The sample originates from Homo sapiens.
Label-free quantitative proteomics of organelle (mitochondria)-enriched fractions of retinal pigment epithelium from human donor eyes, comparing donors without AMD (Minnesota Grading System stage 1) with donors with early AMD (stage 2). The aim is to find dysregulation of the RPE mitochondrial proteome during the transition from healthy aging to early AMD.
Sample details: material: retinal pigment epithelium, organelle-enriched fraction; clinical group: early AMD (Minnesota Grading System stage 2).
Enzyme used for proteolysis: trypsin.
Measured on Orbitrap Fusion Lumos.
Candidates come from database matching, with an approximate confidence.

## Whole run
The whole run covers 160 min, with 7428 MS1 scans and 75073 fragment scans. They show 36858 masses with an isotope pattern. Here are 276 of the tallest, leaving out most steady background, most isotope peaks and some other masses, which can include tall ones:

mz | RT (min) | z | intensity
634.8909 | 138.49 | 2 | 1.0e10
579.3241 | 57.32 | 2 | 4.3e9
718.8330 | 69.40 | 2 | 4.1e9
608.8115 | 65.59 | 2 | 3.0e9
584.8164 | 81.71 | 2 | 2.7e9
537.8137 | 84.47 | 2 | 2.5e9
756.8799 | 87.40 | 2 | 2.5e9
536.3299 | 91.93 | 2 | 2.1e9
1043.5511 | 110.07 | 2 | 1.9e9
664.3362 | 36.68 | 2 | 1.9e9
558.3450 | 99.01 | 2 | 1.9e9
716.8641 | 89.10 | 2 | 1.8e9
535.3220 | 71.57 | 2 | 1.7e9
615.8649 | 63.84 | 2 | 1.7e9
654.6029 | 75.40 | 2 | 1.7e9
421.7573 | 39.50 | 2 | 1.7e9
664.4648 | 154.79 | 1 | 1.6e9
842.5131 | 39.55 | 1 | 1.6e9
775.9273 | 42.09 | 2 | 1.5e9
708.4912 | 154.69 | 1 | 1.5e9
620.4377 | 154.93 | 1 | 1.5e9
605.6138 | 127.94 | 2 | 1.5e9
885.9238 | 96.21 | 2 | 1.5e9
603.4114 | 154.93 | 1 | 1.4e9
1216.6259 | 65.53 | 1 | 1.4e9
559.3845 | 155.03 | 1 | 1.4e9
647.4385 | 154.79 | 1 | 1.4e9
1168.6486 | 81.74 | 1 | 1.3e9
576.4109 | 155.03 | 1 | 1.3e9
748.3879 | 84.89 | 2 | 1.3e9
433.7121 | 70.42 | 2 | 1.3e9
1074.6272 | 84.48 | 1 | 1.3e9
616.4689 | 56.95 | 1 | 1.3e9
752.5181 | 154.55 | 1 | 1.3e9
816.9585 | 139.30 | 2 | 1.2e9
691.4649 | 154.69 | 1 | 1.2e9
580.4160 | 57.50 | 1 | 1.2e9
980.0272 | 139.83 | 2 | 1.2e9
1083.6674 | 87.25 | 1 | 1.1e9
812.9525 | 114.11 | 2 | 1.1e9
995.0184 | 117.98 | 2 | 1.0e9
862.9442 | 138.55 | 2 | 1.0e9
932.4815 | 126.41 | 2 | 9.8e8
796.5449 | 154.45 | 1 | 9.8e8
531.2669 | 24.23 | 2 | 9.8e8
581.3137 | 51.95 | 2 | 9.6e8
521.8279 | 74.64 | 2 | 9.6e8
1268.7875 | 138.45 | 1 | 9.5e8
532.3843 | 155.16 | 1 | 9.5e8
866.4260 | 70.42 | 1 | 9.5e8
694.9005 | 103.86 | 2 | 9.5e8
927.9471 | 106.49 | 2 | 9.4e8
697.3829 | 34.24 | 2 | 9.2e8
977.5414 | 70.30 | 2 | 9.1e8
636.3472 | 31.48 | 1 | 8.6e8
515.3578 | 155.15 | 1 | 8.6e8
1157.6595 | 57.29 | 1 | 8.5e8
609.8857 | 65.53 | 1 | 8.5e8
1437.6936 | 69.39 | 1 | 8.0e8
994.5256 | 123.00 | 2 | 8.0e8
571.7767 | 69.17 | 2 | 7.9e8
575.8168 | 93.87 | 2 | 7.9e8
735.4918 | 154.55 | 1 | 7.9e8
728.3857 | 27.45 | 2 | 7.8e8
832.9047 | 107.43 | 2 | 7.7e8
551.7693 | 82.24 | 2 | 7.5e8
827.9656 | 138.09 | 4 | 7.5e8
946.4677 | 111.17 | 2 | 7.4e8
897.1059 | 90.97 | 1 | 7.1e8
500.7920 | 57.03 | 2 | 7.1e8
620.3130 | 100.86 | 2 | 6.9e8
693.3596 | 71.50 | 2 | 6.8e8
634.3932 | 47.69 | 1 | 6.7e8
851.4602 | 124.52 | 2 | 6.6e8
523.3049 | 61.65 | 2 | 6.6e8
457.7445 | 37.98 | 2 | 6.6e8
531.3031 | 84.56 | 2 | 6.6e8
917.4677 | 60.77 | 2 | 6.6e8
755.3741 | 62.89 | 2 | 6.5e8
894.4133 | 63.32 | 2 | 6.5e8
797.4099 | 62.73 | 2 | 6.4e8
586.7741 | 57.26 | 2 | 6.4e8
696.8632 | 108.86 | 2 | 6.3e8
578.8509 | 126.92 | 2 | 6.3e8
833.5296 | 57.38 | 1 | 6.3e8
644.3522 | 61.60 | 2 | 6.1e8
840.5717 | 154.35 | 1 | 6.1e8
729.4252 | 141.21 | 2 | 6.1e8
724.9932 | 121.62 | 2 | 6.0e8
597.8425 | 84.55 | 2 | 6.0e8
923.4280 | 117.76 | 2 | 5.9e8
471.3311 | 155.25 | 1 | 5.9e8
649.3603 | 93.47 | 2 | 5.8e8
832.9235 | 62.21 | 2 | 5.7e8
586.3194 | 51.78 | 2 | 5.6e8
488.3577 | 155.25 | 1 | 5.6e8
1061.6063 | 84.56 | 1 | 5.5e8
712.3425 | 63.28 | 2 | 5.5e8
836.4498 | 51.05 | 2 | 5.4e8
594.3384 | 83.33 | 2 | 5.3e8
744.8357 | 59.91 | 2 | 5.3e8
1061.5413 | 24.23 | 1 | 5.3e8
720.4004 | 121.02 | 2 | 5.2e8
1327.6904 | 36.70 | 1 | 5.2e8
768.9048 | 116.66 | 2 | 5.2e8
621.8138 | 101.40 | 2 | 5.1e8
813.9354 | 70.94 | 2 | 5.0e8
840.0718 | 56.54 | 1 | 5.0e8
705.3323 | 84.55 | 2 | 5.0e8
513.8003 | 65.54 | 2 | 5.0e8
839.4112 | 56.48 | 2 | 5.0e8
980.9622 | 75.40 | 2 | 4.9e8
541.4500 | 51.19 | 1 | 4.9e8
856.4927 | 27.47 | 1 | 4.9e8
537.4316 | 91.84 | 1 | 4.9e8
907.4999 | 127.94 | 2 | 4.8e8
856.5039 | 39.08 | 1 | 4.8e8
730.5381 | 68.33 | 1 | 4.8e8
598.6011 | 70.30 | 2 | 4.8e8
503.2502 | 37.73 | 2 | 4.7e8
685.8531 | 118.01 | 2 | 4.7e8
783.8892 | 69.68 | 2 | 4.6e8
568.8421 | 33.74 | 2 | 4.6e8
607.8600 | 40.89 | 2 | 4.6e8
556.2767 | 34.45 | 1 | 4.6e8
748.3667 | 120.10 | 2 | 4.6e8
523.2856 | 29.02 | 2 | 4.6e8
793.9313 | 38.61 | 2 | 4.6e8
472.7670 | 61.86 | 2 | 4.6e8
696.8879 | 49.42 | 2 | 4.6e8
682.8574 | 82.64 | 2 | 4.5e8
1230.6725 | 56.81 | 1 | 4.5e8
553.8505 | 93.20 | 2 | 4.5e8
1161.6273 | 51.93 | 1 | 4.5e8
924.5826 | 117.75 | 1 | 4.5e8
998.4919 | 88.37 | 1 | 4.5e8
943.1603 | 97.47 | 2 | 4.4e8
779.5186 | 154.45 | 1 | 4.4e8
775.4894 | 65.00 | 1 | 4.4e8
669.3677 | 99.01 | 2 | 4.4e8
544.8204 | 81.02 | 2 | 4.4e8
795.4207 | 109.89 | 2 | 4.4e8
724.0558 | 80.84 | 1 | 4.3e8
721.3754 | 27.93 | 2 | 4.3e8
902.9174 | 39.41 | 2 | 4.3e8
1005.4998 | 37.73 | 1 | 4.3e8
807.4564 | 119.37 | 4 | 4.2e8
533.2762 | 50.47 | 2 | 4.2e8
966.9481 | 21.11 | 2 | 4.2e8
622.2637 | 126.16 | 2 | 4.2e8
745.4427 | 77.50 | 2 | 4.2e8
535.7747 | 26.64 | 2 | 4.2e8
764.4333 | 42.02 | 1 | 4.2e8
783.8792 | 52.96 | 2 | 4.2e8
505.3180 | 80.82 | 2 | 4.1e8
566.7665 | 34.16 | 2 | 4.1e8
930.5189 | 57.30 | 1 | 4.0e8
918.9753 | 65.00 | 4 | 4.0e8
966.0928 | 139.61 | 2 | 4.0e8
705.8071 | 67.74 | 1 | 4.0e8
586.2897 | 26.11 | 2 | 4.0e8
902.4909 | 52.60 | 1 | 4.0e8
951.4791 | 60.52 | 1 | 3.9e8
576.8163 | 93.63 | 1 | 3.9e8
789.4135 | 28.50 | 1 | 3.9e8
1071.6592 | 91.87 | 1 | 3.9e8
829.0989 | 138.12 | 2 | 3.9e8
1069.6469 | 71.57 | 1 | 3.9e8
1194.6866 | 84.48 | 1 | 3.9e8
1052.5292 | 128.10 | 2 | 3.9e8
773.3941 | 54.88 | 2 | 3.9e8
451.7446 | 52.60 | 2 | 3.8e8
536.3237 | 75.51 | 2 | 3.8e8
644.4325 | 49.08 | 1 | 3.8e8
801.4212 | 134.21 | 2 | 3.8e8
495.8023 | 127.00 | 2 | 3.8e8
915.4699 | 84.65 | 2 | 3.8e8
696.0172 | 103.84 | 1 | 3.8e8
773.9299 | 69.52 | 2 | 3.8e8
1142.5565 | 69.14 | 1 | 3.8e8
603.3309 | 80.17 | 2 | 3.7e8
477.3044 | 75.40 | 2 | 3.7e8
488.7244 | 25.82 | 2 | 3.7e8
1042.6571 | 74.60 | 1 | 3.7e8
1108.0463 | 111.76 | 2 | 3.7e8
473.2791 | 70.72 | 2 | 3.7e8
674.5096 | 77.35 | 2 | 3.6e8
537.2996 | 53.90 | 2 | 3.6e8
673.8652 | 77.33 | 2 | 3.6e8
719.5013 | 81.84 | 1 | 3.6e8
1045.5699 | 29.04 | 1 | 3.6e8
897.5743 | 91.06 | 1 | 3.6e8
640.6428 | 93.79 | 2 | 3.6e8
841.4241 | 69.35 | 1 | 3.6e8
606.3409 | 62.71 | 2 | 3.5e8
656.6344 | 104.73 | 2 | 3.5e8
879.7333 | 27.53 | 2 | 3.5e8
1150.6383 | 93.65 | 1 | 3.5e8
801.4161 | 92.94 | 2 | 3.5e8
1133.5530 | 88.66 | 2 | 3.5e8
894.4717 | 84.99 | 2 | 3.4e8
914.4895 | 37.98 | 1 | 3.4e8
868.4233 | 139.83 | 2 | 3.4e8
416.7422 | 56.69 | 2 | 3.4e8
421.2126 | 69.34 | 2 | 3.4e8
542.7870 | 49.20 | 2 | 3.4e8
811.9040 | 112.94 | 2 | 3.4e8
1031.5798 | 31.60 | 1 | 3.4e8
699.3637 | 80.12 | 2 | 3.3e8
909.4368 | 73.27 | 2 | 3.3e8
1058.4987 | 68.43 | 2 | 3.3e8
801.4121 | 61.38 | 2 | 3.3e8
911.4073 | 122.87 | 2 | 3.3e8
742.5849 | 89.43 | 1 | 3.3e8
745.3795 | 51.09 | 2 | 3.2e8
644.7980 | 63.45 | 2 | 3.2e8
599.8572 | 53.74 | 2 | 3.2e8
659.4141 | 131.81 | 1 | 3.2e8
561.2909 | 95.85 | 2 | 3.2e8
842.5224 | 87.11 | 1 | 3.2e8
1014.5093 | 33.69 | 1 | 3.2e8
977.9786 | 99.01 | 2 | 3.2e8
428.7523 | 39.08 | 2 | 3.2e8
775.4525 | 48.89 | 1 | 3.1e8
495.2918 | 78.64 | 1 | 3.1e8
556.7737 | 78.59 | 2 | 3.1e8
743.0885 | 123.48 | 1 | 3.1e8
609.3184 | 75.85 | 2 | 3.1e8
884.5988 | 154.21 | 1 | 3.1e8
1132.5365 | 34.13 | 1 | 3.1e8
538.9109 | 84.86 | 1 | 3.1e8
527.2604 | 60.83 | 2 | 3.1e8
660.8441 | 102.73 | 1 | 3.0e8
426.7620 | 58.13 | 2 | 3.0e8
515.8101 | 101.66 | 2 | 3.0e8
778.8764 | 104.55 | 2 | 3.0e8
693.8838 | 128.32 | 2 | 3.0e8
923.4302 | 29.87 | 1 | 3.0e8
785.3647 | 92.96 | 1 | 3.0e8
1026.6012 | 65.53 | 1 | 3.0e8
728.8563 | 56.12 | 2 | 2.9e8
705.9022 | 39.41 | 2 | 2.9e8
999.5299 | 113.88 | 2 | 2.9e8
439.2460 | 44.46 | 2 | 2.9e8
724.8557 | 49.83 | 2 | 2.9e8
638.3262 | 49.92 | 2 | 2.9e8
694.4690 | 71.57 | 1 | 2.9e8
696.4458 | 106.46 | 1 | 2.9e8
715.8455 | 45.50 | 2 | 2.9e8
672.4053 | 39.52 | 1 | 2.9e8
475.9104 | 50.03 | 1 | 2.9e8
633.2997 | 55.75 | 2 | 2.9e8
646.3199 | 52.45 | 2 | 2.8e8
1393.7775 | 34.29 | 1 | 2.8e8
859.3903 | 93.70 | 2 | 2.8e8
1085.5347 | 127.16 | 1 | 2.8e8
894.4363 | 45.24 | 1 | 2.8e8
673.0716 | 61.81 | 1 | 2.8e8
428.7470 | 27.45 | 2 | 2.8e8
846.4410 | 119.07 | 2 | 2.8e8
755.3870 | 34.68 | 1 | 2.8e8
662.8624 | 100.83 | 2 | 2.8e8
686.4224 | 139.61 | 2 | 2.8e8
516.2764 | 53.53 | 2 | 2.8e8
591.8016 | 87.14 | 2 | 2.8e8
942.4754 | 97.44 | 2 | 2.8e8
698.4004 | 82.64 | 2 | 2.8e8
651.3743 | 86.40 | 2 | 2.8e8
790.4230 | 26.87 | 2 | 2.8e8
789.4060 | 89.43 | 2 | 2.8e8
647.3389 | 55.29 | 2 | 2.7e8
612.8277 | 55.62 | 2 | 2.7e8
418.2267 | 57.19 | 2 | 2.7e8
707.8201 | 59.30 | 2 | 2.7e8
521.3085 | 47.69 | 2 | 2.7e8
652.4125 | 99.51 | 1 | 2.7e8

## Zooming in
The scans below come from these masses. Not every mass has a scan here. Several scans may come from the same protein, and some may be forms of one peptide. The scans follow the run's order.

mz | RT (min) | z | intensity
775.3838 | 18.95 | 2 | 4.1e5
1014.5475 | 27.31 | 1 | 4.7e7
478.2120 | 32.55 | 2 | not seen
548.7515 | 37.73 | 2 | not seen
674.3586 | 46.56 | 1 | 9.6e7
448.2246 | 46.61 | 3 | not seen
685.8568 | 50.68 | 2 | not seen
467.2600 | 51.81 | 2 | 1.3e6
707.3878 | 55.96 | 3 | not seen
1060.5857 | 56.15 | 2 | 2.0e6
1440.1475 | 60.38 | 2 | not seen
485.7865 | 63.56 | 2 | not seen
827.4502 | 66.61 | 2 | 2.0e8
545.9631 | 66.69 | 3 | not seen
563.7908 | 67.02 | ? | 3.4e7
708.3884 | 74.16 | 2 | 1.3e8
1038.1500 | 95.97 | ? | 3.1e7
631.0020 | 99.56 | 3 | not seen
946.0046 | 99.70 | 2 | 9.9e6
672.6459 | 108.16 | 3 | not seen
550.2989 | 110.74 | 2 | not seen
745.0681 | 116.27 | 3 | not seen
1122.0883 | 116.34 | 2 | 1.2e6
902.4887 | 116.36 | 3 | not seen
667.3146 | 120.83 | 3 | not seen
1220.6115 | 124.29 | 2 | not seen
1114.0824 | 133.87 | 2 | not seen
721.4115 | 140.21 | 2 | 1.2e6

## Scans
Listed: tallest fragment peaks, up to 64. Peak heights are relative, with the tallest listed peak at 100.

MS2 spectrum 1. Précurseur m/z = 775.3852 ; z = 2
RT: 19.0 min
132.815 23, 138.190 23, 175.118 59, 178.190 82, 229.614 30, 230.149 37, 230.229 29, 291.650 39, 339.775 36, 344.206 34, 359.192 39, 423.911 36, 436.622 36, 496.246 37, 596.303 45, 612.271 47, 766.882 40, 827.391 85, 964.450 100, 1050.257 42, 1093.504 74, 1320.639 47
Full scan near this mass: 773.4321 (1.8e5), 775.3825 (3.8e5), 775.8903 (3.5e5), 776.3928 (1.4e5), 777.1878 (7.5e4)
What each peak is:
m/z 175.12: y1
m/z 230.15: b2
m/z 359.19: b3
m/z 827.39: y6
m/z 964.45: y7
Potential peptides:
* TKEVQHNC[Carbamidomethyl]QLHR (probable, 90%)
Protein: PTB domain-containing engulfment adapter protein 1 (GULP1, Q9UBP9)

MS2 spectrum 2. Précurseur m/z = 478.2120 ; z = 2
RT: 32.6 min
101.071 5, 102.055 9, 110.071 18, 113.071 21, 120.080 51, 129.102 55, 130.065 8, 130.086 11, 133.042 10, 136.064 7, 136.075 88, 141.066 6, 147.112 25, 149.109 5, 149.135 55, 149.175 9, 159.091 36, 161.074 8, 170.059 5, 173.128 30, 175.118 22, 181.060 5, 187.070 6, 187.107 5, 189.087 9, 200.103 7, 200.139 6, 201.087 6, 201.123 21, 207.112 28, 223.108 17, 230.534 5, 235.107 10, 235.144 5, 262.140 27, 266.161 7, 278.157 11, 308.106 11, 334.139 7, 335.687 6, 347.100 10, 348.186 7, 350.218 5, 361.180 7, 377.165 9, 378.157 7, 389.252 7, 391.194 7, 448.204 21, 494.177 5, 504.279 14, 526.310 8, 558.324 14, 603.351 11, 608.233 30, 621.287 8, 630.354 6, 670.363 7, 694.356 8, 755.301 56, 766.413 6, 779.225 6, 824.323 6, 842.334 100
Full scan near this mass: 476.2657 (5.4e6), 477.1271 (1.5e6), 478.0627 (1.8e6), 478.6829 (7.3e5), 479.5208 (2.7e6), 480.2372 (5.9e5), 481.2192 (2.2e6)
What each peak is:
m/z 120.08: imm. F
m/z 129.10: y1-H2O
m/z 130.09: y1-NH3
m/z 133.04: imm. C(cam)
m/z 147.11: y1
m/z 173.13: a2
m/z 201.12: b2
m/z 262.14: y2
m/z 347.10: C[Carbamidomethyl]AD internal
m/z 377.17: y3
m/z 378.16: y6²⁺
m/z 448.20: y4
m/z 608.23: y5
m/z 755.30: y6
m/z 824.32: y7-H2O
m/z 842.33: y7
Potential peptides:
* ISFC[Carbamidomethyl]ADDK (secure, 99%)
Protein: PTB domain-containing engulfment adapter protein 1 (GULP1, Q9UBP9)

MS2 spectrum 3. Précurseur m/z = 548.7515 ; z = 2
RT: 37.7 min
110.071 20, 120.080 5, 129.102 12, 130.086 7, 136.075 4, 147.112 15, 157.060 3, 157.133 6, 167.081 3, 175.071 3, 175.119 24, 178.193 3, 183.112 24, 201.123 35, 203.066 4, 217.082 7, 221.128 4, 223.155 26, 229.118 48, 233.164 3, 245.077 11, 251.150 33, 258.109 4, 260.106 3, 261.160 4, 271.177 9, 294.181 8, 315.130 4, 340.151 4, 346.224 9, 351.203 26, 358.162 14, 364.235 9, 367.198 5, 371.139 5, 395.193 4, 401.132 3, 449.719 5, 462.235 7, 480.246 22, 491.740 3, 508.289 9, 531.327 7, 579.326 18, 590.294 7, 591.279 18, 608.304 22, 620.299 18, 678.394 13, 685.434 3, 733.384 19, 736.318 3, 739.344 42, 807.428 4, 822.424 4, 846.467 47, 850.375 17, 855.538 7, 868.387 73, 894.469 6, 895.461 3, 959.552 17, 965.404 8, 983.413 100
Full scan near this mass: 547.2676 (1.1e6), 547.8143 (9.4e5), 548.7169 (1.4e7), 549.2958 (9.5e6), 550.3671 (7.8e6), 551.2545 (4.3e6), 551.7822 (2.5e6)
What each peak is:
m/z 120.08: imm. F
m/z 129.10: y1-H2O
m/z 130.09: y1-NH3
m/z 147.11: y1
m/z 201.12: a2
m/z 217.08: DE-CO internal
m/z 229.12: b2
m/z 245.08: DE internal
m/z 258.11: QE internal
m/z 260.11: MQ internal
m/z 294.18: y2
m/z 315.13: QEG internal
m/z 340.15: b3-H2O
m/z 351.20: y3
m/z 358.16: b3
m/z 462.24: y4-H2O
m/z 480.25: y4
m/z 590.29: y5-H2O
m/z 591.28: y5-NH3
m/z 608.30: y5
m/z 739.34: y6
m/z 850.38: y7-H2O
m/z 868.39: y7
m/z 965.40: y8-H2O
m/z 983.41: y8
Potential peptides:
* LDEMQEGFK (secure, 99%)
Protein: PTB domain-containing engulfment adapter protein 1 (GULP1, Q9UBP9)
Likely interfering peptide: HLLIGVSSDR/2 at m/z 548.81, with y1 175.12, b2 251.15, b3 364.24, y6 620.30, y7 733.38, y8 846.47, y9 959.55

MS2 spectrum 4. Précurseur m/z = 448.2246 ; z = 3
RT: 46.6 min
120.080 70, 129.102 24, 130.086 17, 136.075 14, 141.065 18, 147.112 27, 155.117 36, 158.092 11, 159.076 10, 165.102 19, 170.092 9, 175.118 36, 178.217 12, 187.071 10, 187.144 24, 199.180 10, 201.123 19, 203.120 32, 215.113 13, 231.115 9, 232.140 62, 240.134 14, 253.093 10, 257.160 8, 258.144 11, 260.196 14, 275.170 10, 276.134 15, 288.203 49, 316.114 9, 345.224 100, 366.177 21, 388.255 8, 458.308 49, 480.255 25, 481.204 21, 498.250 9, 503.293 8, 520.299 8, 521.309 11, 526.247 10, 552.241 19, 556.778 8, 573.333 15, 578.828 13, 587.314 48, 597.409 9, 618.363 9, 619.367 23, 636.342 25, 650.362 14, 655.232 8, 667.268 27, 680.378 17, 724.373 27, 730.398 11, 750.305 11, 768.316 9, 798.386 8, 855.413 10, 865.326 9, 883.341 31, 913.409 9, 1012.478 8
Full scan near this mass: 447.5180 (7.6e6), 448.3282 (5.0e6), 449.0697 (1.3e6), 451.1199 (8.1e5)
What each peak is:
m/z 158.09: y1-NH3
m/z 175.12: y1
m/z 203.12: a2
m/z 231.12: b2
m/z 288.20: y2
m/z 556.78: y10²⁺
m/z 587.31: y5
m/z 724.37: y6
m/z 855.41: y7
Potential peptides:
* VMGSLMHPSDLR (secure, 99%)
Protein: Myelin regulatory factor (MYRF, Q9Y2G1)

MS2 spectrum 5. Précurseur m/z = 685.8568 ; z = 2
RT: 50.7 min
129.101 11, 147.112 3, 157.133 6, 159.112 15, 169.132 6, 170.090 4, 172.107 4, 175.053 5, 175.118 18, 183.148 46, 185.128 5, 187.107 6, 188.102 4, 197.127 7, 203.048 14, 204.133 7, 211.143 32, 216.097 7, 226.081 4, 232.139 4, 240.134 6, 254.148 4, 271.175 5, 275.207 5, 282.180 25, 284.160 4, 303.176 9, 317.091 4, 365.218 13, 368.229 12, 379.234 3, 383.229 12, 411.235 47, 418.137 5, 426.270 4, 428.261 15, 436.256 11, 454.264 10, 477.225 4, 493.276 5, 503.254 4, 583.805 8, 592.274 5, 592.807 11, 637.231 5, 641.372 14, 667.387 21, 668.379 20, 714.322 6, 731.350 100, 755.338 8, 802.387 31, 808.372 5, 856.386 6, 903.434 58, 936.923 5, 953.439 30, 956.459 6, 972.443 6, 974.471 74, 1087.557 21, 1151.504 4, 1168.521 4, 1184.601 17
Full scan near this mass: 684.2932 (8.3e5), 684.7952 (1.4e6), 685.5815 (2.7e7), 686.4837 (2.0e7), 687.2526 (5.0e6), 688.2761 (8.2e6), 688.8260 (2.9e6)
What each peak is:
m/z 157.13: LA-CO internal
m/z 159.11: a2
m/z 169.13: VP-CO internal
m/z 175.12: y1
m/z 183.15: PL-CO internal
m/z 185.13: LA internal
m/z 187.11: b2
m/z 197.13: VP internal
m/z 211.14: PL internal
m/z 282.18: PLA internal
m/z 284.16: b3
m/z 303.18: y2
m/z 379.23: b4-H2O
m/z 383.23: PLAT internal
m/z 454.26: PLATA internal
m/z 503.25: y4
m/z 583.81: y11-H2O²⁺
m/z 592.81: y11²⁺
m/z 714.32: y6-NH3
m/z 731.35: y6
m/z 802.39: y7
m/z 903.43: y8
m/z 956.46: y9-H2O
m/z 974.47: y9
m/z 1087.56: y10
m/z 1184.60: y11
Potential peptides:
* SVPLATAPMAEQR (secure, 99%)
Protein: Coatomer subunit gamma-1 (COPG1, Q9Y678)

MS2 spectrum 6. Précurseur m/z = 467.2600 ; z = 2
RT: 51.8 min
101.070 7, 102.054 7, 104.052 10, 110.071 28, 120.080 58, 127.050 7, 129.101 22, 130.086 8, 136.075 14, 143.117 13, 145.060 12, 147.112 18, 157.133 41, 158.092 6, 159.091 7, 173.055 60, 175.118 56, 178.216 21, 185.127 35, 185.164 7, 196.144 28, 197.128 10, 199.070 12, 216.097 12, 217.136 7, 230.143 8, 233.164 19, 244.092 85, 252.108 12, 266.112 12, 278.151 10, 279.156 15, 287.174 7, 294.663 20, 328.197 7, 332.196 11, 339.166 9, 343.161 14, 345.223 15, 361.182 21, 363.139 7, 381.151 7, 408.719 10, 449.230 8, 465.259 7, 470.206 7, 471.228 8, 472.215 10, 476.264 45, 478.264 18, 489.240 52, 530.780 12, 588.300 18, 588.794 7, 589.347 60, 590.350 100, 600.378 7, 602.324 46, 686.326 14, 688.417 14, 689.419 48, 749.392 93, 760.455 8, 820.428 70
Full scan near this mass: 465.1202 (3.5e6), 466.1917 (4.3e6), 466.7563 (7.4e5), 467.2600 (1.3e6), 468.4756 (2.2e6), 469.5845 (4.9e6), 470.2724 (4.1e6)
What each peak is:
m/z 101.07: imm. Q
m/z 102.05: imm. E
m/z 120.08: imm. F
m/z 157.13: a2
m/z 158.09: y1-NH3
m/z 175.12: y1
m/z 185.13: b2
m/z 332.20: b3
m/z 361.18: y3
m/z 471.23: y4-H2O
m/z 472.22: y4-NH3
m/z 489.24: y4
m/z 602.32: y5
m/z 749.39: y6
m/z 820.43: y7
Potential peptides:
* IAFLQGER (secure, 99%)
Protein: Striatin (STRN, O43815) (or a close relative)

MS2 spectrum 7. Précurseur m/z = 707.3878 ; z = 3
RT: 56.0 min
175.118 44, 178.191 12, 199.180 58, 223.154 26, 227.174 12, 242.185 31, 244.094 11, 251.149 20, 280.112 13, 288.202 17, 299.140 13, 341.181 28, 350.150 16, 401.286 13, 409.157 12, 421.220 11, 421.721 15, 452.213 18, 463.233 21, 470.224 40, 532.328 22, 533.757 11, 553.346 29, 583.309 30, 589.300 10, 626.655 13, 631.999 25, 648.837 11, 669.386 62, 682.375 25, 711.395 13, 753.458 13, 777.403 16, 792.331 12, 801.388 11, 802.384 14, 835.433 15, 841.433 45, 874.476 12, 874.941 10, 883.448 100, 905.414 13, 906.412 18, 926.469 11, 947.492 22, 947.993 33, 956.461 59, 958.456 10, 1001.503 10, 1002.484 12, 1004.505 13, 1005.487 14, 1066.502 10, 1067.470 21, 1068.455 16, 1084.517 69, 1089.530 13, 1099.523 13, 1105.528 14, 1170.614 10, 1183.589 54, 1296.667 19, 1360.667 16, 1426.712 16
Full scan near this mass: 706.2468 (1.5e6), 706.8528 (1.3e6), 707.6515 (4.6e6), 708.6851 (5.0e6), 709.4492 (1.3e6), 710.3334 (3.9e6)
What each peak is:
m/z 175.12: y1
m/z 199.18: a2
m/z 227.17: b2
m/z 242.19: LK internal
m/z 244.09: QD internal
m/z 288.20: y2
m/z 341.18: KPD internal
m/z 401.29: y3
m/z 421.22: y7²⁺
m/z 470.22: y8-NH3²⁺
m/z 532.33: y4
m/z 533.76: y9-H2O²⁺
m/z 583.31: PDKEI internal
m/z 589.30: y15³⁺
m/z 632.00: y16³⁺
m/z 648.84: y11²⁺
m/z 669.39: y5
m/z 682.38: PDKEIV internal
m/z 777.40: y13²⁺
m/z 841.43: y7
m/z 874.94: y15-NH3²⁺
m/z 883.45: y15²⁺
m/z 947.49: y16²⁺
m/z 947.99: y16²⁺+i
m/z 956.46: y8
m/z 1066.50: y9-H2O
m/z 1084.52: y9
m/z 1183.59: y10
m/z 1296.67: y11
Potential peptides:
* LLKPDKEIVQDGDHMIIR (secure, 99%)
Protein: Retinol-binding protein 1 (RBP1, P09455)

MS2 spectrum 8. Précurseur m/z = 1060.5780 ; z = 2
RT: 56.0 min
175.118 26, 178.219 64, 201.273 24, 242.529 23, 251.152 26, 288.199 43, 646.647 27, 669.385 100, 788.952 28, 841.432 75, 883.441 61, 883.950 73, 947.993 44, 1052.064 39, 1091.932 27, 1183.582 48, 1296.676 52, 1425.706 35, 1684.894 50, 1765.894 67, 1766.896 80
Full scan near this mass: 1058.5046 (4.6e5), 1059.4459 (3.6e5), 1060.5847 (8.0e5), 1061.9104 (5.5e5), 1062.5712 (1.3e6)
The same neutral mass as scan 7, in a different charge state and at about the same time. Shared peaks include that scan's y1, y2, y5, y7, y10, y11 and y15²⁺.
What each peak is:
m/z 175.12: y1
m/z 288.20: y2
m/z 669.39: y5
m/z 841.43: y7
m/z 883.44: y15²⁺
m/z 883.95: y15²⁺+i
m/z 1052.06: parent-NH3²⁺
m/z 1183.58: y10
m/z 1296.68: y11
m/z 1425.71: y12
m/z 1765.89: y15
m/z 1766.90: y15+i
Potential peptides:
* LLKPDKEIVQDGDHMIIR (probable, 90%)
Protein: Retinol-binding protein 1 (RBP1, P09455)

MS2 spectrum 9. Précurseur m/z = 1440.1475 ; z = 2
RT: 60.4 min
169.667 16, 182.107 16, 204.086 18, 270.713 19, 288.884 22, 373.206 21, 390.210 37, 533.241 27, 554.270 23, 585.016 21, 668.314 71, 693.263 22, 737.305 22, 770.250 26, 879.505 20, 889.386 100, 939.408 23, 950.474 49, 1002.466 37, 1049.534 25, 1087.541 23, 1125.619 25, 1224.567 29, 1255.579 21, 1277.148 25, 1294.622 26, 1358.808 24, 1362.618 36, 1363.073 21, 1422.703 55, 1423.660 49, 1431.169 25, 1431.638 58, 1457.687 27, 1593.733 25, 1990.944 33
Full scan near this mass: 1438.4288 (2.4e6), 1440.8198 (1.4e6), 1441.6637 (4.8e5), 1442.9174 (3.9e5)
What each peak is:
m/z 373.21: y3
m/z 533.24: y4
m/z 554.27: b5
m/z 668.31: b6
m/z 693.26: y5
m/z 889.39: y7
m/z 939.41: b15²⁺
m/z 1002.47: y8
m/z 1423.66: b12
m/z 1431.17: parent-H2O²⁺
m/z 1431.64: parent-NH3²⁺
m/z 1593.73: y12
m/z 1990.94: b16
Potential peptides:
* VGPYHNPQETYHYYQLPVC[Carbamidomethyl]C[Carbamidomethyl]PEK (probable, 90%)
Protein: Transmembrane 9 superfamily member 1 (TM9SF1, O15321)

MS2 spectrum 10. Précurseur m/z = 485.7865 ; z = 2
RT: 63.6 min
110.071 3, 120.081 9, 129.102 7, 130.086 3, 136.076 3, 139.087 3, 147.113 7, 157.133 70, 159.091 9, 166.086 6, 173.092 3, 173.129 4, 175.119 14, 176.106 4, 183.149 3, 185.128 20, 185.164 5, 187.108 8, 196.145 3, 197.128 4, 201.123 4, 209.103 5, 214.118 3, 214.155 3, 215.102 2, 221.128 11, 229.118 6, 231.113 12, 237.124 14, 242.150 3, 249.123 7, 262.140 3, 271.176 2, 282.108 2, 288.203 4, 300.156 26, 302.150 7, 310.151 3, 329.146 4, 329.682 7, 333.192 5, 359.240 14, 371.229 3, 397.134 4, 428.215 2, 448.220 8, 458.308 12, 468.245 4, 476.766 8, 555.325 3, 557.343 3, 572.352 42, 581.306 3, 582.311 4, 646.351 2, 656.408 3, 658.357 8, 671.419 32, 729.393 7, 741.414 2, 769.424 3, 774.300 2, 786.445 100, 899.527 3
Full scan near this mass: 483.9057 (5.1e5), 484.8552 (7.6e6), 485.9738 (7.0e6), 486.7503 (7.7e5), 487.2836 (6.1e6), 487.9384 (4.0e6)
What each peak is:
m/z 157.13: a2
m/z 175.12: y1
m/z 185.13: b2
m/z 187.11: DV-CO internal
m/z 201.12: LD-CO internal
m/z 214.12: VN internal
m/z 215.10: DV internal
m/z 229.12: LD internal
m/z 271.18: y2-NH3
m/z 288.20: y2
m/z 300.16: b3
m/z 329.15: DVN internal
m/z 359.24: y3
m/z 428.22: DVNV internal
m/z 458.31: y4
m/z 555.33: y5-NH3
m/z 572.35: y5
m/z 671.42: y6
m/z 769.42: y7-NH3
m/z 786.45: y7
m/z 899.53: y8
Potential peptides:
* ALDVNVALR (secure, 99%)
Protein: Retinol-binding protein 1 (RBP1, P09455)

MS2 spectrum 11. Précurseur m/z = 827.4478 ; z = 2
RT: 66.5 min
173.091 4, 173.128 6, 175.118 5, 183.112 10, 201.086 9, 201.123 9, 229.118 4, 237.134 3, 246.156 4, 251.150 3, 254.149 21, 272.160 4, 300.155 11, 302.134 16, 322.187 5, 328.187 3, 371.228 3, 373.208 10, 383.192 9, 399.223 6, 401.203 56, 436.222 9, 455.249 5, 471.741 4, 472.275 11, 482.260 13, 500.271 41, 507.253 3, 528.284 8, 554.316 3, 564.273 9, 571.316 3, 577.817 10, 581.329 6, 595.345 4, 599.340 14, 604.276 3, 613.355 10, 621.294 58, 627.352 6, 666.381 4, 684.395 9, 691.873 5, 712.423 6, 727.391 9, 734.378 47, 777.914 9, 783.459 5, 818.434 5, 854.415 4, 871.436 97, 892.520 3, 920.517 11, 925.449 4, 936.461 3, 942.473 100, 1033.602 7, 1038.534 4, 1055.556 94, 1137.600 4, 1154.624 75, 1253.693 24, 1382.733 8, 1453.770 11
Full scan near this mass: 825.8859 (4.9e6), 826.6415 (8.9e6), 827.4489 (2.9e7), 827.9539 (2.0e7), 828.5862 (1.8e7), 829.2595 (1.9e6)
What each peak is:
m/z 173.09: TA internal
m/z 173.13: a2
m/z 175.12: y1
m/z 183.11: b2-H2O
m/z 201.09: AE internal
m/z 201.12: b2
m/z 229.12: EV internal
m/z 251.15: HL internal
m/z 254.15: b3-H2O
m/z 272.16: b3
m/z 300.16: AEV internal
m/z 302.13: TAE internal
m/z 322.19: LAH internal
m/z 328.19: EVV internal
m/z 373.21: a4
m/z 383.19: b4-H2O
m/z 399.22: AEVV internal
m/z 401.20: b4
m/z 436.22: y9²⁺
m/z 471.74: y10²⁺
m/z 472.28: a5
m/z 482.26: b5-H2O
m/z 500.27: b5
m/z 507.25: y5
m/z 528.28: y11²⁺
m/z 564.27: y6
m/z 577.82: y12²⁺
m/z 581.33: b6-H2O
m/z 599.34: b6
m/z 621.29: y7
m/z 627.35: y13²⁺
m/z 691.87: y14²⁺
m/z 712.42: b7
m/z 727.39: y15²⁺
m/z 734.38: y8
m/z 777.91: y16²⁺
m/z 783.46: b8
m/z 854.42: y9-NH3
m/z 871.44: y9
m/z 892.52: a9
m/z 920.52: b9
m/z 925.45: y10-NH3
m/z 942.47: y10
m/z 1033.60: b10
m/z 1038.53: y11-NH3
m/z 1055.56: y11
m/z 1137.60: y12-NH3
m/z 1154.62: y12
m/z 1253.69: y13
m/z 1382.73: y14
m/z 1453.77: y15
Potential peptides:
* VTAEVVLAHLGGGSTSR (secure, 99%)
Protein: Dolichyl-diphosphooligosaccharide--protein glycosyltransferase subunit 1 (RPN1, P04843)

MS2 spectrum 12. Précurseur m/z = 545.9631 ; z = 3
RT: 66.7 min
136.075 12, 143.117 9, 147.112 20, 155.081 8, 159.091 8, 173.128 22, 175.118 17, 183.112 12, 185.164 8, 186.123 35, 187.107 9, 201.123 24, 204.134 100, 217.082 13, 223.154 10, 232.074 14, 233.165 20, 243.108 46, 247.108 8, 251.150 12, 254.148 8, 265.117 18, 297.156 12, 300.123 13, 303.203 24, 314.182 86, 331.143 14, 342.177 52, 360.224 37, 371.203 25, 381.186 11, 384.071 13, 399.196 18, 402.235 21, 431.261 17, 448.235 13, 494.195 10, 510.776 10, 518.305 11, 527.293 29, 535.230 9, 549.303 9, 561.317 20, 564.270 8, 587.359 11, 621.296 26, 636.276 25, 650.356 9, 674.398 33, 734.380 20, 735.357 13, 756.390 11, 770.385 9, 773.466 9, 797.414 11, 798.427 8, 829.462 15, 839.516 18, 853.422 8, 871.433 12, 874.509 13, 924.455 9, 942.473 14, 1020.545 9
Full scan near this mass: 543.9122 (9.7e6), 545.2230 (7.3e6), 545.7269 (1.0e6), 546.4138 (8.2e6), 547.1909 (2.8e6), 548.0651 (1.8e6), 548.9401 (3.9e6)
What each peak is:
m/z 173.13: a2
m/z 175.12: y1
m/z 183.11: b2-H2O
m/z 201.12: b2
m/z 254.15: b3-H2O
m/z 564.27: y6
m/z 621.30: y7
m/z 734.38: y8
m/z 853.42: y9-H2O
m/z 871.43: y9
m/z 924.46: y10-H2O
m/z 942.47: y10
Potential peptides:
* VTAE[Dehydrated]VVLAHLGGGSTSR (outside chance, 30%)
* VT[Dehydrated]AEVVLAHLGGGSTSR (outside chance, 5%)
Protein: Dolichyl-diphosphooligosaccharide--protein glycosyltransferase subunit 1 (RPN1, P04843), if the peptide is right

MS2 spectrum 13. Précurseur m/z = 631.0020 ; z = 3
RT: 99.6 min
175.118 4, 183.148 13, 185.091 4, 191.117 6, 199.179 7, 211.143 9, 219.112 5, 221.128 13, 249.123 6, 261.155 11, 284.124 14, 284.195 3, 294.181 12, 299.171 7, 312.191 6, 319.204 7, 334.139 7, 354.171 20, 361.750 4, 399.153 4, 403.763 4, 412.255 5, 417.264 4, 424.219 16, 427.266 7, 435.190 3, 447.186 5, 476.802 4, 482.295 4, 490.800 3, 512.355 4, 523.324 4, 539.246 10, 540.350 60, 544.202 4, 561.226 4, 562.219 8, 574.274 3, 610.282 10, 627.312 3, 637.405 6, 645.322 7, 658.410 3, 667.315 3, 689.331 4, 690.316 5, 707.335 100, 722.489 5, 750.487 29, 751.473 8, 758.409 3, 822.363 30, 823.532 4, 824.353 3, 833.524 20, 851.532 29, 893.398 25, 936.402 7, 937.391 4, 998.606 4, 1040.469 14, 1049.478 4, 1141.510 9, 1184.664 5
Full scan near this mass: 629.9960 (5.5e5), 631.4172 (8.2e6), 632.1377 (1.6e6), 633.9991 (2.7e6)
What each peak is:
m/z 183.15: LP-CO internal
m/z 191.12: FA-CO internal
m/z 211.14: LP internal
m/z 219.11: FA internal
m/z 221.13: TF-CO internal
m/z 249.12: TF internal
m/z 261.16: y2
m/z 284.12: ADP internal
m/z 284.20: GLL internal
m/z 294.18: PLT-H2O internal
m/z 299.17: QGL internal
m/z 312.19: PLT internal
m/z 319.20: b6²⁺
m/z 334.14: FAD internal
m/z 354.17: y6²⁺
m/z 399.15: DPAD internal
m/z 412.26: QGLL internal
m/z 417.26: b8-H2O²⁺
m/z 424.22: y3
m/z 427.27: b4
m/z 435.19: TFAD internal
m/z 447.19: PADY internal
m/z 490.80: b9-H2O²⁺
m/z 512.36: a5
m/z 523.32: b5-NH3
m/z 539.25: y4
m/z 540.35: b5
m/z 561.23: PADYN internal
m/z 610.28: y5
m/z 637.41: b6
m/z 645.32: PLTFAD internal
m/z 689.33: y6-H2O
m/z 690.32: y6-NH3
m/z 707.34: y6
m/z 722.49: a7
m/z 750.49: b7
m/z 822.36: y7
m/z 833.52: b8-H2O
m/z 851.53: b8
m/z 893.40: y8
m/z 998.61: b9
m/z 1040.47: y9
m/z 1141.51: y10
m/z 1184.66: b11
Potential peptides:
* KQGLLPLTFADPADYNK (secure, 99%)
Protein: Aconitate hydratase, mitochondrial (ACO2, Q99798)

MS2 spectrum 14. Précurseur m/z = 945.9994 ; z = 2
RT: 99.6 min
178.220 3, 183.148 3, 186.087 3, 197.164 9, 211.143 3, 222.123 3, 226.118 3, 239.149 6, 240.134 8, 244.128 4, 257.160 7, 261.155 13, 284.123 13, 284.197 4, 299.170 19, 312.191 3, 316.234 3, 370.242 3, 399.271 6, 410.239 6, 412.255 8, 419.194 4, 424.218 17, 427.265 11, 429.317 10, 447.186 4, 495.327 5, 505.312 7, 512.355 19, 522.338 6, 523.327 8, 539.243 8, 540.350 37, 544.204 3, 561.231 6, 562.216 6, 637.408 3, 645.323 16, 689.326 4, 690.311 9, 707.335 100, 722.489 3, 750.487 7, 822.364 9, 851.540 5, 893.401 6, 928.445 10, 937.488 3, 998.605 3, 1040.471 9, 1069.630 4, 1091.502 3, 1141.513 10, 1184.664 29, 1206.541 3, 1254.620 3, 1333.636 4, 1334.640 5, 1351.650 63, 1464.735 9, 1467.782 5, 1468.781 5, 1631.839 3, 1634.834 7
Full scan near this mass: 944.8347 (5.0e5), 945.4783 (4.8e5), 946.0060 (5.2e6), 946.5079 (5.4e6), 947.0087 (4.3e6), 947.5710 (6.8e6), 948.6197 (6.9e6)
The same neutral mass as scan 13, at another charge and at about the same time. The peaks in common include that scan's y2, y3, y4, y6, y7, y8, y9 and y10.
What each peak is:
m/z 183.15: LP-CO internal
m/z 186.09: QG internal
m/z 211.14: LP internal
m/z 239.15: b2-H2O
m/z 240.13: b2-NH3
m/z 244.13: y2-NH3
m/z 257.16: b2
m/z 261.16: y2
m/z 284.12: ADP internal
m/z 284.20: GLL internal
m/z 299.17: QGL internal
m/z 312.19: PLT internal
m/z 399.27: a4
m/z 410.24: b4-NH3
m/z 412.26: QGLL internal
m/z 424.22: y3
m/z 427.27: b4
m/z 447.19: PADY internal
m/z 512.36: a5
m/z 522.34: b5-H2O
m/z 523.33: b5-NH3
m/z 539.24: y4
m/z 540.35: b5
m/z 561.23: PADYN internal
m/z 637.41: b6
m/z 645.32: PLTFAD internal
m/z 689.33: y6-H2O
m/z 690.31: y6-NH3
m/z 707.34: y6
m/z 722.49: a7
m/z 750.49: b7
m/z 822.36: y7
m/z 851.54: b8
m/z 893.40: y8
m/z 937.49: parent-NH3²⁺
m/z 998.61: b9
m/z 1040.47: y9
m/z 1069.63: b10
m/z 1141.51: y10
m/z 1184.66: b11
m/z 1333.64: y12-H2O
m/z 1334.64: y12-NH3
m/z 1351.65: y12
m/z 1464.74: y13
m/z 1467.78: b14
m/z 1468.78: b14+i
m/z 1634.83: y15
Potential peptides:
* KQGLLPLTFADPADYNK (secure, 99%)
Protein: Aconitate hydratase, mitochondrial (ACO2, Q99798)

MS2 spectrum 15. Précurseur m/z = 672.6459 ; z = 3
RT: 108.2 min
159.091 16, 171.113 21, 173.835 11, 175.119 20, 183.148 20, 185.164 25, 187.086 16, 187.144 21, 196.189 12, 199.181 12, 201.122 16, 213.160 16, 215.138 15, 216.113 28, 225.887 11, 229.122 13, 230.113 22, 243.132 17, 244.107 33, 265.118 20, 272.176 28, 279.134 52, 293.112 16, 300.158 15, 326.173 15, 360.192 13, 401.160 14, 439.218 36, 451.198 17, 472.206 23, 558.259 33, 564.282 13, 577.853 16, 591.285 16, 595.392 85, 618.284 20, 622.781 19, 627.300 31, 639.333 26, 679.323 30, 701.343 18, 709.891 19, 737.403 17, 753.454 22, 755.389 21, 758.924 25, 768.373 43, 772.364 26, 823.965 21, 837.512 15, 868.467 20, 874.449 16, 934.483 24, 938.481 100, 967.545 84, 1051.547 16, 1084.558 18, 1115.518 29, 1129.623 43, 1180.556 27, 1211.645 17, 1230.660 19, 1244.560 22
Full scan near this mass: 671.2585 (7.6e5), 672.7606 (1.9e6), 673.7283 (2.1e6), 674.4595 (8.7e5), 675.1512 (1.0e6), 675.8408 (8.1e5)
What each peak is:
m/z 159.09: imm. W
m/z 175.12: y1
m/z 216.11: a2
m/z 244.11: b2
m/z 451.20: y3
m/z 558.26: y9²⁺
m/z 564.28: y4
m/z 622.78: y10²⁺
m/z 679.32: y11²⁺
m/z 701.34: y5
m/z 1115.52: y9
m/z 1180.56: y10-CH4SO
m/z 1244.56: y10
Potential peptides:
* GWTQWIEGDELHLEM[Oxidation]R (secure, 99%)
Protein: Retinol-binding protein 1 (RBP1, P09455)
Likely interfering peptide: VLKPLDSVDLGLETVYEK/3 at m/z 673.37, with b2 213.16, y3 439.22, y5 639.33, b7 753.45, y8 938.48, b9 967.55

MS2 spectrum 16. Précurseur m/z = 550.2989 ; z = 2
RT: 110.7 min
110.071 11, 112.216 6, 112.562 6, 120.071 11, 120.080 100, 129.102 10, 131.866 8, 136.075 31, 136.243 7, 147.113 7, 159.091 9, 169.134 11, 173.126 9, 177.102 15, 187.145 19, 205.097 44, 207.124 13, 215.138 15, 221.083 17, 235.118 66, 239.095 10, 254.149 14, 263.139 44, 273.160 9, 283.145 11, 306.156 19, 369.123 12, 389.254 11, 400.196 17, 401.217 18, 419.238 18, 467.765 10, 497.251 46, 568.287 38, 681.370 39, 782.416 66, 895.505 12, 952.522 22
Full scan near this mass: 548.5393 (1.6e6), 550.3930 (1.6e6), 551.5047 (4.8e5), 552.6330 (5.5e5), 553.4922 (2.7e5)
What each peak is:
m/z 110.07: imm. H
m/z 120.08: imm. F
m/z 177.10: a2
m/z 187.15: LT-CO internal
m/z 205.10: b2
m/z 207.12: PH-CO internal
m/z 215.14: LT internal
m/z 235.12: PH internal
m/z 263.14: y2
m/z 306.16: APH internal
m/z 400.20: y3
m/z 401.22: b4-H2O
m/z 419.24: b8²⁺
m/z 467.77: b9²⁺
m/z 497.25: y4
m/z 568.29: y5
m/z 681.37: y6
m/z 782.42: y7
m/z 895.51: y8
m/z 952.52: y9
Potential peptides:
* FGLTLAPHPF (secure, 99%)
Protein: Cytochrome P450 2U1 (CYP2U1, Q7Z449)

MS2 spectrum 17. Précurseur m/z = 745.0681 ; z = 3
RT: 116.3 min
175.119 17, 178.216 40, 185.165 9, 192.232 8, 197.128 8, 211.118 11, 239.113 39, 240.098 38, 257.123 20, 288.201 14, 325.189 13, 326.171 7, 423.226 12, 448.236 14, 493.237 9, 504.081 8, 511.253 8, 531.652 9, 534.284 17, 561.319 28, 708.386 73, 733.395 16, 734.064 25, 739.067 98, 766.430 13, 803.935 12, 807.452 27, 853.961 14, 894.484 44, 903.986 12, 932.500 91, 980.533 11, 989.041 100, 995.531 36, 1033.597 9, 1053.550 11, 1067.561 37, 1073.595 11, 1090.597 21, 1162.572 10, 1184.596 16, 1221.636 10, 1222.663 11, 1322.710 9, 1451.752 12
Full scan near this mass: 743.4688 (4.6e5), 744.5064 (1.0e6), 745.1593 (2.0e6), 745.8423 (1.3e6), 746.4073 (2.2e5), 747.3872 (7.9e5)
What each peak is:
m/z 175.12: y1
m/z 239.11: b2-H2O
m/z 240.10: b2-NH3
m/z 257.12: b2
m/z 288.20: y2
m/z 325.19: PGLG internal
m/z 448.24: y3
m/z 511.25: b5-NH3
m/z 561.32: y4
m/z 708.39: y5
m/z 739.07: parent-H2O³⁺
m/z 803.94: y14²⁺
m/z 807.45: y6
m/z 894.48: y7
m/z 903.99: y16²⁺
m/z 932.50: y17²⁺
m/z 980.53: y18-NH3²⁺
m/z 989.04: y18²⁺
m/z 995.53: y8
m/z 1090.60: b11-NH3
m/z 1221.64: b12-NH3
Potential peptides:
* QQLGTVRPGLGMTSVFIC[Carbamidomethyl]LR (secure, 99%)
Protein: All-trans-retinol 13,14-reductase (RETSAT, Q6NUM9)

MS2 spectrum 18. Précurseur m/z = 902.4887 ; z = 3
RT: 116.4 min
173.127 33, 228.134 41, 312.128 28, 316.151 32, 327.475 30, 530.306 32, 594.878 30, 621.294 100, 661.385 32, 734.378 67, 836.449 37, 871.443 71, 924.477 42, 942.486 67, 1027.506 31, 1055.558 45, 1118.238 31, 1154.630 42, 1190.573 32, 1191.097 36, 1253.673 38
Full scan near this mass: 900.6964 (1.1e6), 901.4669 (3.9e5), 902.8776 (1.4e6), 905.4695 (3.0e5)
Relative to scan 11, the neutral mass is about 1051.56 Da heavier. Recurring here: scan 11's y7, y8, y9, y10, y11 and y12.
What each peak is:
m/z 173.13: a2
m/z 228.13: LGG internal
m/z 312.13: SSH internal
m/z 316.15: b3
m/z 621.29: y7
m/z 734.38: y8
m/z 871.44: y9
m/z 924.48: b9
m/z 942.49: y10
m/z 1055.56: y11
m/z 1154.63: y12
Potential peptides:
* TVDLSSHLAKVTAEVVLAHLGGGSTSR (probable, 90%)
Protein: Dolichyl-diphosphooligosaccharide--protein glycosyltransferase subunit 1 (RPN1, P04843)

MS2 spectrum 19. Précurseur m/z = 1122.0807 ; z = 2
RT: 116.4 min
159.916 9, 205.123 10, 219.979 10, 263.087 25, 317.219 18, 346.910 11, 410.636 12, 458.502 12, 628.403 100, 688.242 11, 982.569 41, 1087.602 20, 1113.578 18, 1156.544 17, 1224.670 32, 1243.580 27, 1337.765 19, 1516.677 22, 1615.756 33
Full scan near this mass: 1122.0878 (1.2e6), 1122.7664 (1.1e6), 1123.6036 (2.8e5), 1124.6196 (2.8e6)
What each peak is:
m/z 263.09: b2
m/z 317.22: y3
m/z 628.40: y6
m/z 982.57: y9-H2O
m/z 1087.60: y10
m/z 1113.58: parent-NH3²⁺
m/z 1156.54: b10
m/z 1224.67: y11
m/z 1243.58: b11
m/z 1337.77: y12
m/z 1516.68: b13
m/z 1615.76: b14
Potential peptides:
* MMITSQDVLHSW[Oxidation]AVPTLGLK (uncertain, 40%)
Protein: Cytochrome c oxidase subunit 2 (MT-CO2, P00403), if the peptide is right

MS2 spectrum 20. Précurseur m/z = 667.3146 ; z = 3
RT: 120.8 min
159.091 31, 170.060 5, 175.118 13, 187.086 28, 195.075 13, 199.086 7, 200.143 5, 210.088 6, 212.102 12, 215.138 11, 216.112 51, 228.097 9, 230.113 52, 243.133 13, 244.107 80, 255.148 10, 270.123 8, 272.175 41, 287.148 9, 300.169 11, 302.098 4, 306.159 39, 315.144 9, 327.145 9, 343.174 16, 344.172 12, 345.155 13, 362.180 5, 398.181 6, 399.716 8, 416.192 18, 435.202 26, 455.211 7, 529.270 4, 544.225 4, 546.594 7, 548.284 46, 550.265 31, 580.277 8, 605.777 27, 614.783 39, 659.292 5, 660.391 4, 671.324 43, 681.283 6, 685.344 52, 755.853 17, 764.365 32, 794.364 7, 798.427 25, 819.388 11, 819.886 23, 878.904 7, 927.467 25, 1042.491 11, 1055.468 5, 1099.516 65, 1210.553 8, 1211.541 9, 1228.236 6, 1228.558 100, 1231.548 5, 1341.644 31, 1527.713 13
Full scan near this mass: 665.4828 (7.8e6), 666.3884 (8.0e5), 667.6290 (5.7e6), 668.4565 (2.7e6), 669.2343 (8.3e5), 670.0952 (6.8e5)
Against scan 15, the neutral mass is about 15.99 Da lighter. The peaks in common include scan 15's b2 and y1. Shifted by that mass, divided by the ion's charge: that scan's y3 to 435.20, y4 to 548.28, y5 to 685.34, y9 to 1099.52, y9²⁺ to 550.27.
What each peak is:
m/z 159.09: imm. W
m/z 175.12: y1
m/z 212.10: TQ-H2O internal
m/z 215.14: IE-CO internal
m/z 216.11: a2
m/z 230.11: TQ internal
m/z 243.13: IE internal
m/z 244.11: b2
m/z 272.18: WI-CO internal
m/z 287.15: QW-CO internal
m/z 300.17: WI internal
m/z 302.10: EGD internal
m/z 306.16: y2
m/z 315.14: QW internal
m/z 327.15: b3-H2O
m/z 343.17: y5²⁺
m/z 345.16: b3
m/z 398.18: WTQ-H2O internal
m/z 399.72: y6²⁺
m/z 416.19: WTQ internal
m/z 435.20: y3
m/z 548.28: y4
m/z 550.27: y9²⁺
m/z 605.78: y10-H2O²⁺
m/z 614.78: y10²⁺
m/z 659.29: b5
m/z 671.32: y11²⁺
m/z 685.34: y5
m/z 755.85: y12-NH3²⁺
m/z 764.37: y12²⁺
m/z 798.43: y6
m/z 819.39: y13-H2O²⁺
m/z 819.89: y13-NH3²⁺
m/z 927.47: y7
m/z 1042.49: y8
m/z 1099.52: y9
m/z 1210.55: y10-H2O
m/z 1211.54: y10-NH3
m/z 1228.56: y10
m/z 1341.64: y11
m/z 1527.71: y12
Potential peptides:
* GWTQWIEGDELHLEMR (secure, 99%)
Protein: Retinol-binding protein 1 (RBP1, P09455)

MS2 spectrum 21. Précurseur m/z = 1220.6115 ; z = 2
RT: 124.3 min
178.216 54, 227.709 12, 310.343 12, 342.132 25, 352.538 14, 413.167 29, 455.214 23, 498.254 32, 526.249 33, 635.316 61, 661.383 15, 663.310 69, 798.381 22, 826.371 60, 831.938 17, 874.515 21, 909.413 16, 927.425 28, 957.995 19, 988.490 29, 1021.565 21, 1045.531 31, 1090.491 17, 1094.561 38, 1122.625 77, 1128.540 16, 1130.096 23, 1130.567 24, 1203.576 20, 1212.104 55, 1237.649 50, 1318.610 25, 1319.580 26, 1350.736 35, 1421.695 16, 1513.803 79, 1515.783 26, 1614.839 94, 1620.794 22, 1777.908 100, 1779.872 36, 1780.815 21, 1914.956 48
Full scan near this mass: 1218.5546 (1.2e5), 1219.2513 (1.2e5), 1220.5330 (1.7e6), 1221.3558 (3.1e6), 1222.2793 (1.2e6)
What each peak is:
m/z 342.13: PDE internal
m/z 413.17: b4
m/z 455.21: PDEL internal
m/z 498.25: a5
m/z 526.25: b5
m/z 635.32: a6
m/z 661.38: y6
m/z 663.31: b6
m/z 798.38: a7
m/z 826.37: b7
m/z 874.52: y8
m/z 909.41: b8-H2O
m/z 927.43: b8
m/z 958.00: y16²⁺
m/z 988.49: b17²⁺
m/z 1021.57: y9
m/z 1090.49: b9
m/z 1094.56: b19²⁺
m/z 1122.63: y10
m/z 1130.10: b20²⁺
m/z 1203.58: b10
m/z 1212.10: parent-NH3²⁺
m/z 1237.65: y11
m/z 1318.61: b11
m/z 1350.74: y12
m/z 1513.80: y13
m/z 1614.84: y14
m/z 1777.91: y15
m/z 1914.96: y16
Potential peptides:
* APDELHYTYLDTFGRPVIVAY (secure, 99%)
Protein: Dolichyl-diphosphooligosaccharide--protein glycosyltransferase subunit 1 (RPN1, P04843)

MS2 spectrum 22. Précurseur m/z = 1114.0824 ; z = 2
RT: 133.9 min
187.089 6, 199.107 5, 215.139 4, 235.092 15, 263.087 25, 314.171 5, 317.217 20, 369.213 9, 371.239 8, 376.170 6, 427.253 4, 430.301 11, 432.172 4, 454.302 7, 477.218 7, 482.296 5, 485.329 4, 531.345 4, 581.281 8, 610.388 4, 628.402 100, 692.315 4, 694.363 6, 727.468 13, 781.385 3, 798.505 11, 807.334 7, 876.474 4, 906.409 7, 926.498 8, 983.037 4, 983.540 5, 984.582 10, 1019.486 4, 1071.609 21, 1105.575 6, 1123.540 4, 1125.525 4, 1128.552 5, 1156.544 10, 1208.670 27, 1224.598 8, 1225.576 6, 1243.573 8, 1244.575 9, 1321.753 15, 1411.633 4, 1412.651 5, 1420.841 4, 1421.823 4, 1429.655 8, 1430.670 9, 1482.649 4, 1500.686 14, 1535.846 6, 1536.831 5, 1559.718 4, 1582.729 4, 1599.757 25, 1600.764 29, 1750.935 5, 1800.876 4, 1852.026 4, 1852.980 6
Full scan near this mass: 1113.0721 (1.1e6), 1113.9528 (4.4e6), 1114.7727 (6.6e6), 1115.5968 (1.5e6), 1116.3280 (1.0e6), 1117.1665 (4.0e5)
What each peak is:
m/z 199.11: PT internal
m/z 215.14: IT internal
m/z 235.09: a2
m/z 263.09: b2
m/z 317.22: y3
m/z 369.21: AVPT internal
m/z 376.17: b3
m/z 430.30: y4
m/z 432.17: TSQD internal
m/z 477.22: b4
m/z 482.30: PTLGL internal
m/z 531.35: y5
m/z 610.39: y6-H2O
m/z 628.40: y6
m/z 692.32: b6
m/z 727.47: y7
m/z 798.51: y8
m/z 807.33: b7
m/z 906.41: b8
m/z 926.50: y17²⁺
m/z 983.04: y18²⁺
m/z 983.54: y18²⁺+i
m/z 984.58: y9
m/z 1019.49: b9
m/z 1071.61: y10
m/z 1105.58: parent-NH3²⁺
m/z 1128.55: a10
m/z 1156.54: b10
m/z 1208.67: y11
m/z 1225.58: b11-H2O
m/z 1243.57: b11
m/z 1244.58: b11+i
m/z 1321.75: y12
m/z 1411.63: b12-H2O
m/z 1429.66: b12
m/z 1430.67: b12+i
m/z 1500.69: b13
m/z 1535.85: y14
m/z 1582.73: b14-NH3
m/z 1599.76: b14
m/z 1600.76: b14+i
m/z 1750.94: y16
Potential peptides:
* MMITSQDVLHSWAVPTLGLK (secure, 99%)
Protein: Cytochrome c oxidase subunit 2 (MT-CO2, P00403)

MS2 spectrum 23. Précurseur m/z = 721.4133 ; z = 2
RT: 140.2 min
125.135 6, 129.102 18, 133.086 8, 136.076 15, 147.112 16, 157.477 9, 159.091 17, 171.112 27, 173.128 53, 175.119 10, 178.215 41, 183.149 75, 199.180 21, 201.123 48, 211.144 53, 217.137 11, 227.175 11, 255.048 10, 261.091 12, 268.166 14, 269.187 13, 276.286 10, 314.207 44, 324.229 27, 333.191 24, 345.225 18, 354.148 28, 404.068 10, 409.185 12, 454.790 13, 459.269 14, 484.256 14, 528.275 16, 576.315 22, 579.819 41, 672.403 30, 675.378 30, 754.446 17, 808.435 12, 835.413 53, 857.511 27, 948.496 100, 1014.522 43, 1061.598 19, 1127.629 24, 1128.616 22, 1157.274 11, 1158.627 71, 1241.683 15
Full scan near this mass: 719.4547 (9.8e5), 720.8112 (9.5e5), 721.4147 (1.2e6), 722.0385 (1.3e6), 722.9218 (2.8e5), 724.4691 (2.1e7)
What each peak is:
m/z 129.10: y1-H2O
m/z 147.11: y1
m/z 159.09: imm. W
m/z 171.11: b2
m/z 268.17: GLP internal
m/z 324.23: LPI internal
m/z 333.19: y2
m/z 484.26: PILC[Carbamidomethyl] internal
m/z 576.32: y5
m/z 579.82: y10²⁺
m/z 675.38: y6
m/z 835.41: y7
m/z 948.50: y8
m/z 1061.60: y9
m/z 1158.63: y10
Potential peptides:
* IGLPILC[Carbamidomethyl]VGSVWK (secure, 99%)
Protein: N-acetyl-D-glucosamine kinase (NAGK, Q9UJ70)

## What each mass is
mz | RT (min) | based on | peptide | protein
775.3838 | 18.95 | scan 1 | TKEVQHNC[Carbamidomethyl]QLHR | GULP1
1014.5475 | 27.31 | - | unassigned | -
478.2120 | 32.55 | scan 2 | ISFC[Carbamidomethyl]ADDK | GULP1
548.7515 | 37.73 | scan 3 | LDEMQEGFK | GULP1
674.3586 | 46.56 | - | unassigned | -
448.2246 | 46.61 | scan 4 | VMGSLMHPSDLR | MYRF
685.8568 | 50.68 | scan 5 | SVPLATAPMAEQR | COPG1
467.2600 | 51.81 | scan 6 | IAFLQGER | STRN (or a close relative)
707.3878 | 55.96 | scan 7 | LLKPDKEIVQDGDHMIIR | RBP1
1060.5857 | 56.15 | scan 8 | LLKPDKEIVQDGDHMIIR | RBP1
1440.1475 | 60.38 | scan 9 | VGPYHNPQETYHYYQLPVC[Carbamidomethyl]C[Carbamidomethyl]PEK | TM9SF1
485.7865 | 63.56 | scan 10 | ALDVNVALR | RBP1
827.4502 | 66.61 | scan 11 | VTAEVVLAHLGGGSTSR | RPN1
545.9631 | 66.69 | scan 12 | VTAE[Dehydrated]VVLAHLGGGSTSR (only a guess) | RPN1, if the peptide is right
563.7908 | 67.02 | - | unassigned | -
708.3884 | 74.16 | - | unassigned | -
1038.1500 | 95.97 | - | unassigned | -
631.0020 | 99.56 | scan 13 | KQGLLPLTFADPADYNK | ACO2
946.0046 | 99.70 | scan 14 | KQGLLPLTFADPADYNK | ACO2
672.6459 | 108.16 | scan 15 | GWTQWIEGDELHLEM[Oxidation]R | RBP1
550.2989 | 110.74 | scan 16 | FGLTLAPHPF | CYP2U1
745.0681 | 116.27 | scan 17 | QQLGTVRPGLGMTSVFIC[Carbamidomethyl]LR | RETSAT
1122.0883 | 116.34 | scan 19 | MMITSQDVLHSW[Oxidation]AVPTLGLK (only a guess) | MT-CO2, if the peptide is right
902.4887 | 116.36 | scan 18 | TVDLSSHLAKVTAEVVLAHLGGGSTSR | RPN1
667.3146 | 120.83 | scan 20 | GWTQWIEGDELHLEMR | RBP1
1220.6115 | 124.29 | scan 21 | APDELHYTYLDTFGRPVIVAY | RPN1
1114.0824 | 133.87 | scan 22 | MMITSQDVLHSWAVPTLGLK | MT-CO2
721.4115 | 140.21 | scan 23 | IGLPILC[Carbamidomethyl]VGSVWK | NAGK

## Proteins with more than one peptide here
- Scans 1, 2 and 3: 3 peptides of PTB domain-containing engulfment adapter protein 1 (GULP1, Q9UBP9). These scans cover residues 86-105 and 277-285 of its 304 residues.
- Scans 7, 8, 10, 15 and 20: 3 peptides of Retinol-binding protein 1 (RBP1, P09455). These scans cover residues 23-31, 36-53 and 106-121 of its 135 residues.
- Scans 11, 18 and 21: 3 peptides of Dolichyl-diphosphooligosaccharide--protein glycosyltransferase subunit 1 (RPN1, P04843). These scans cover residues 39-65 and 392-412 of its 607 residues. Scan 12 may belong here too.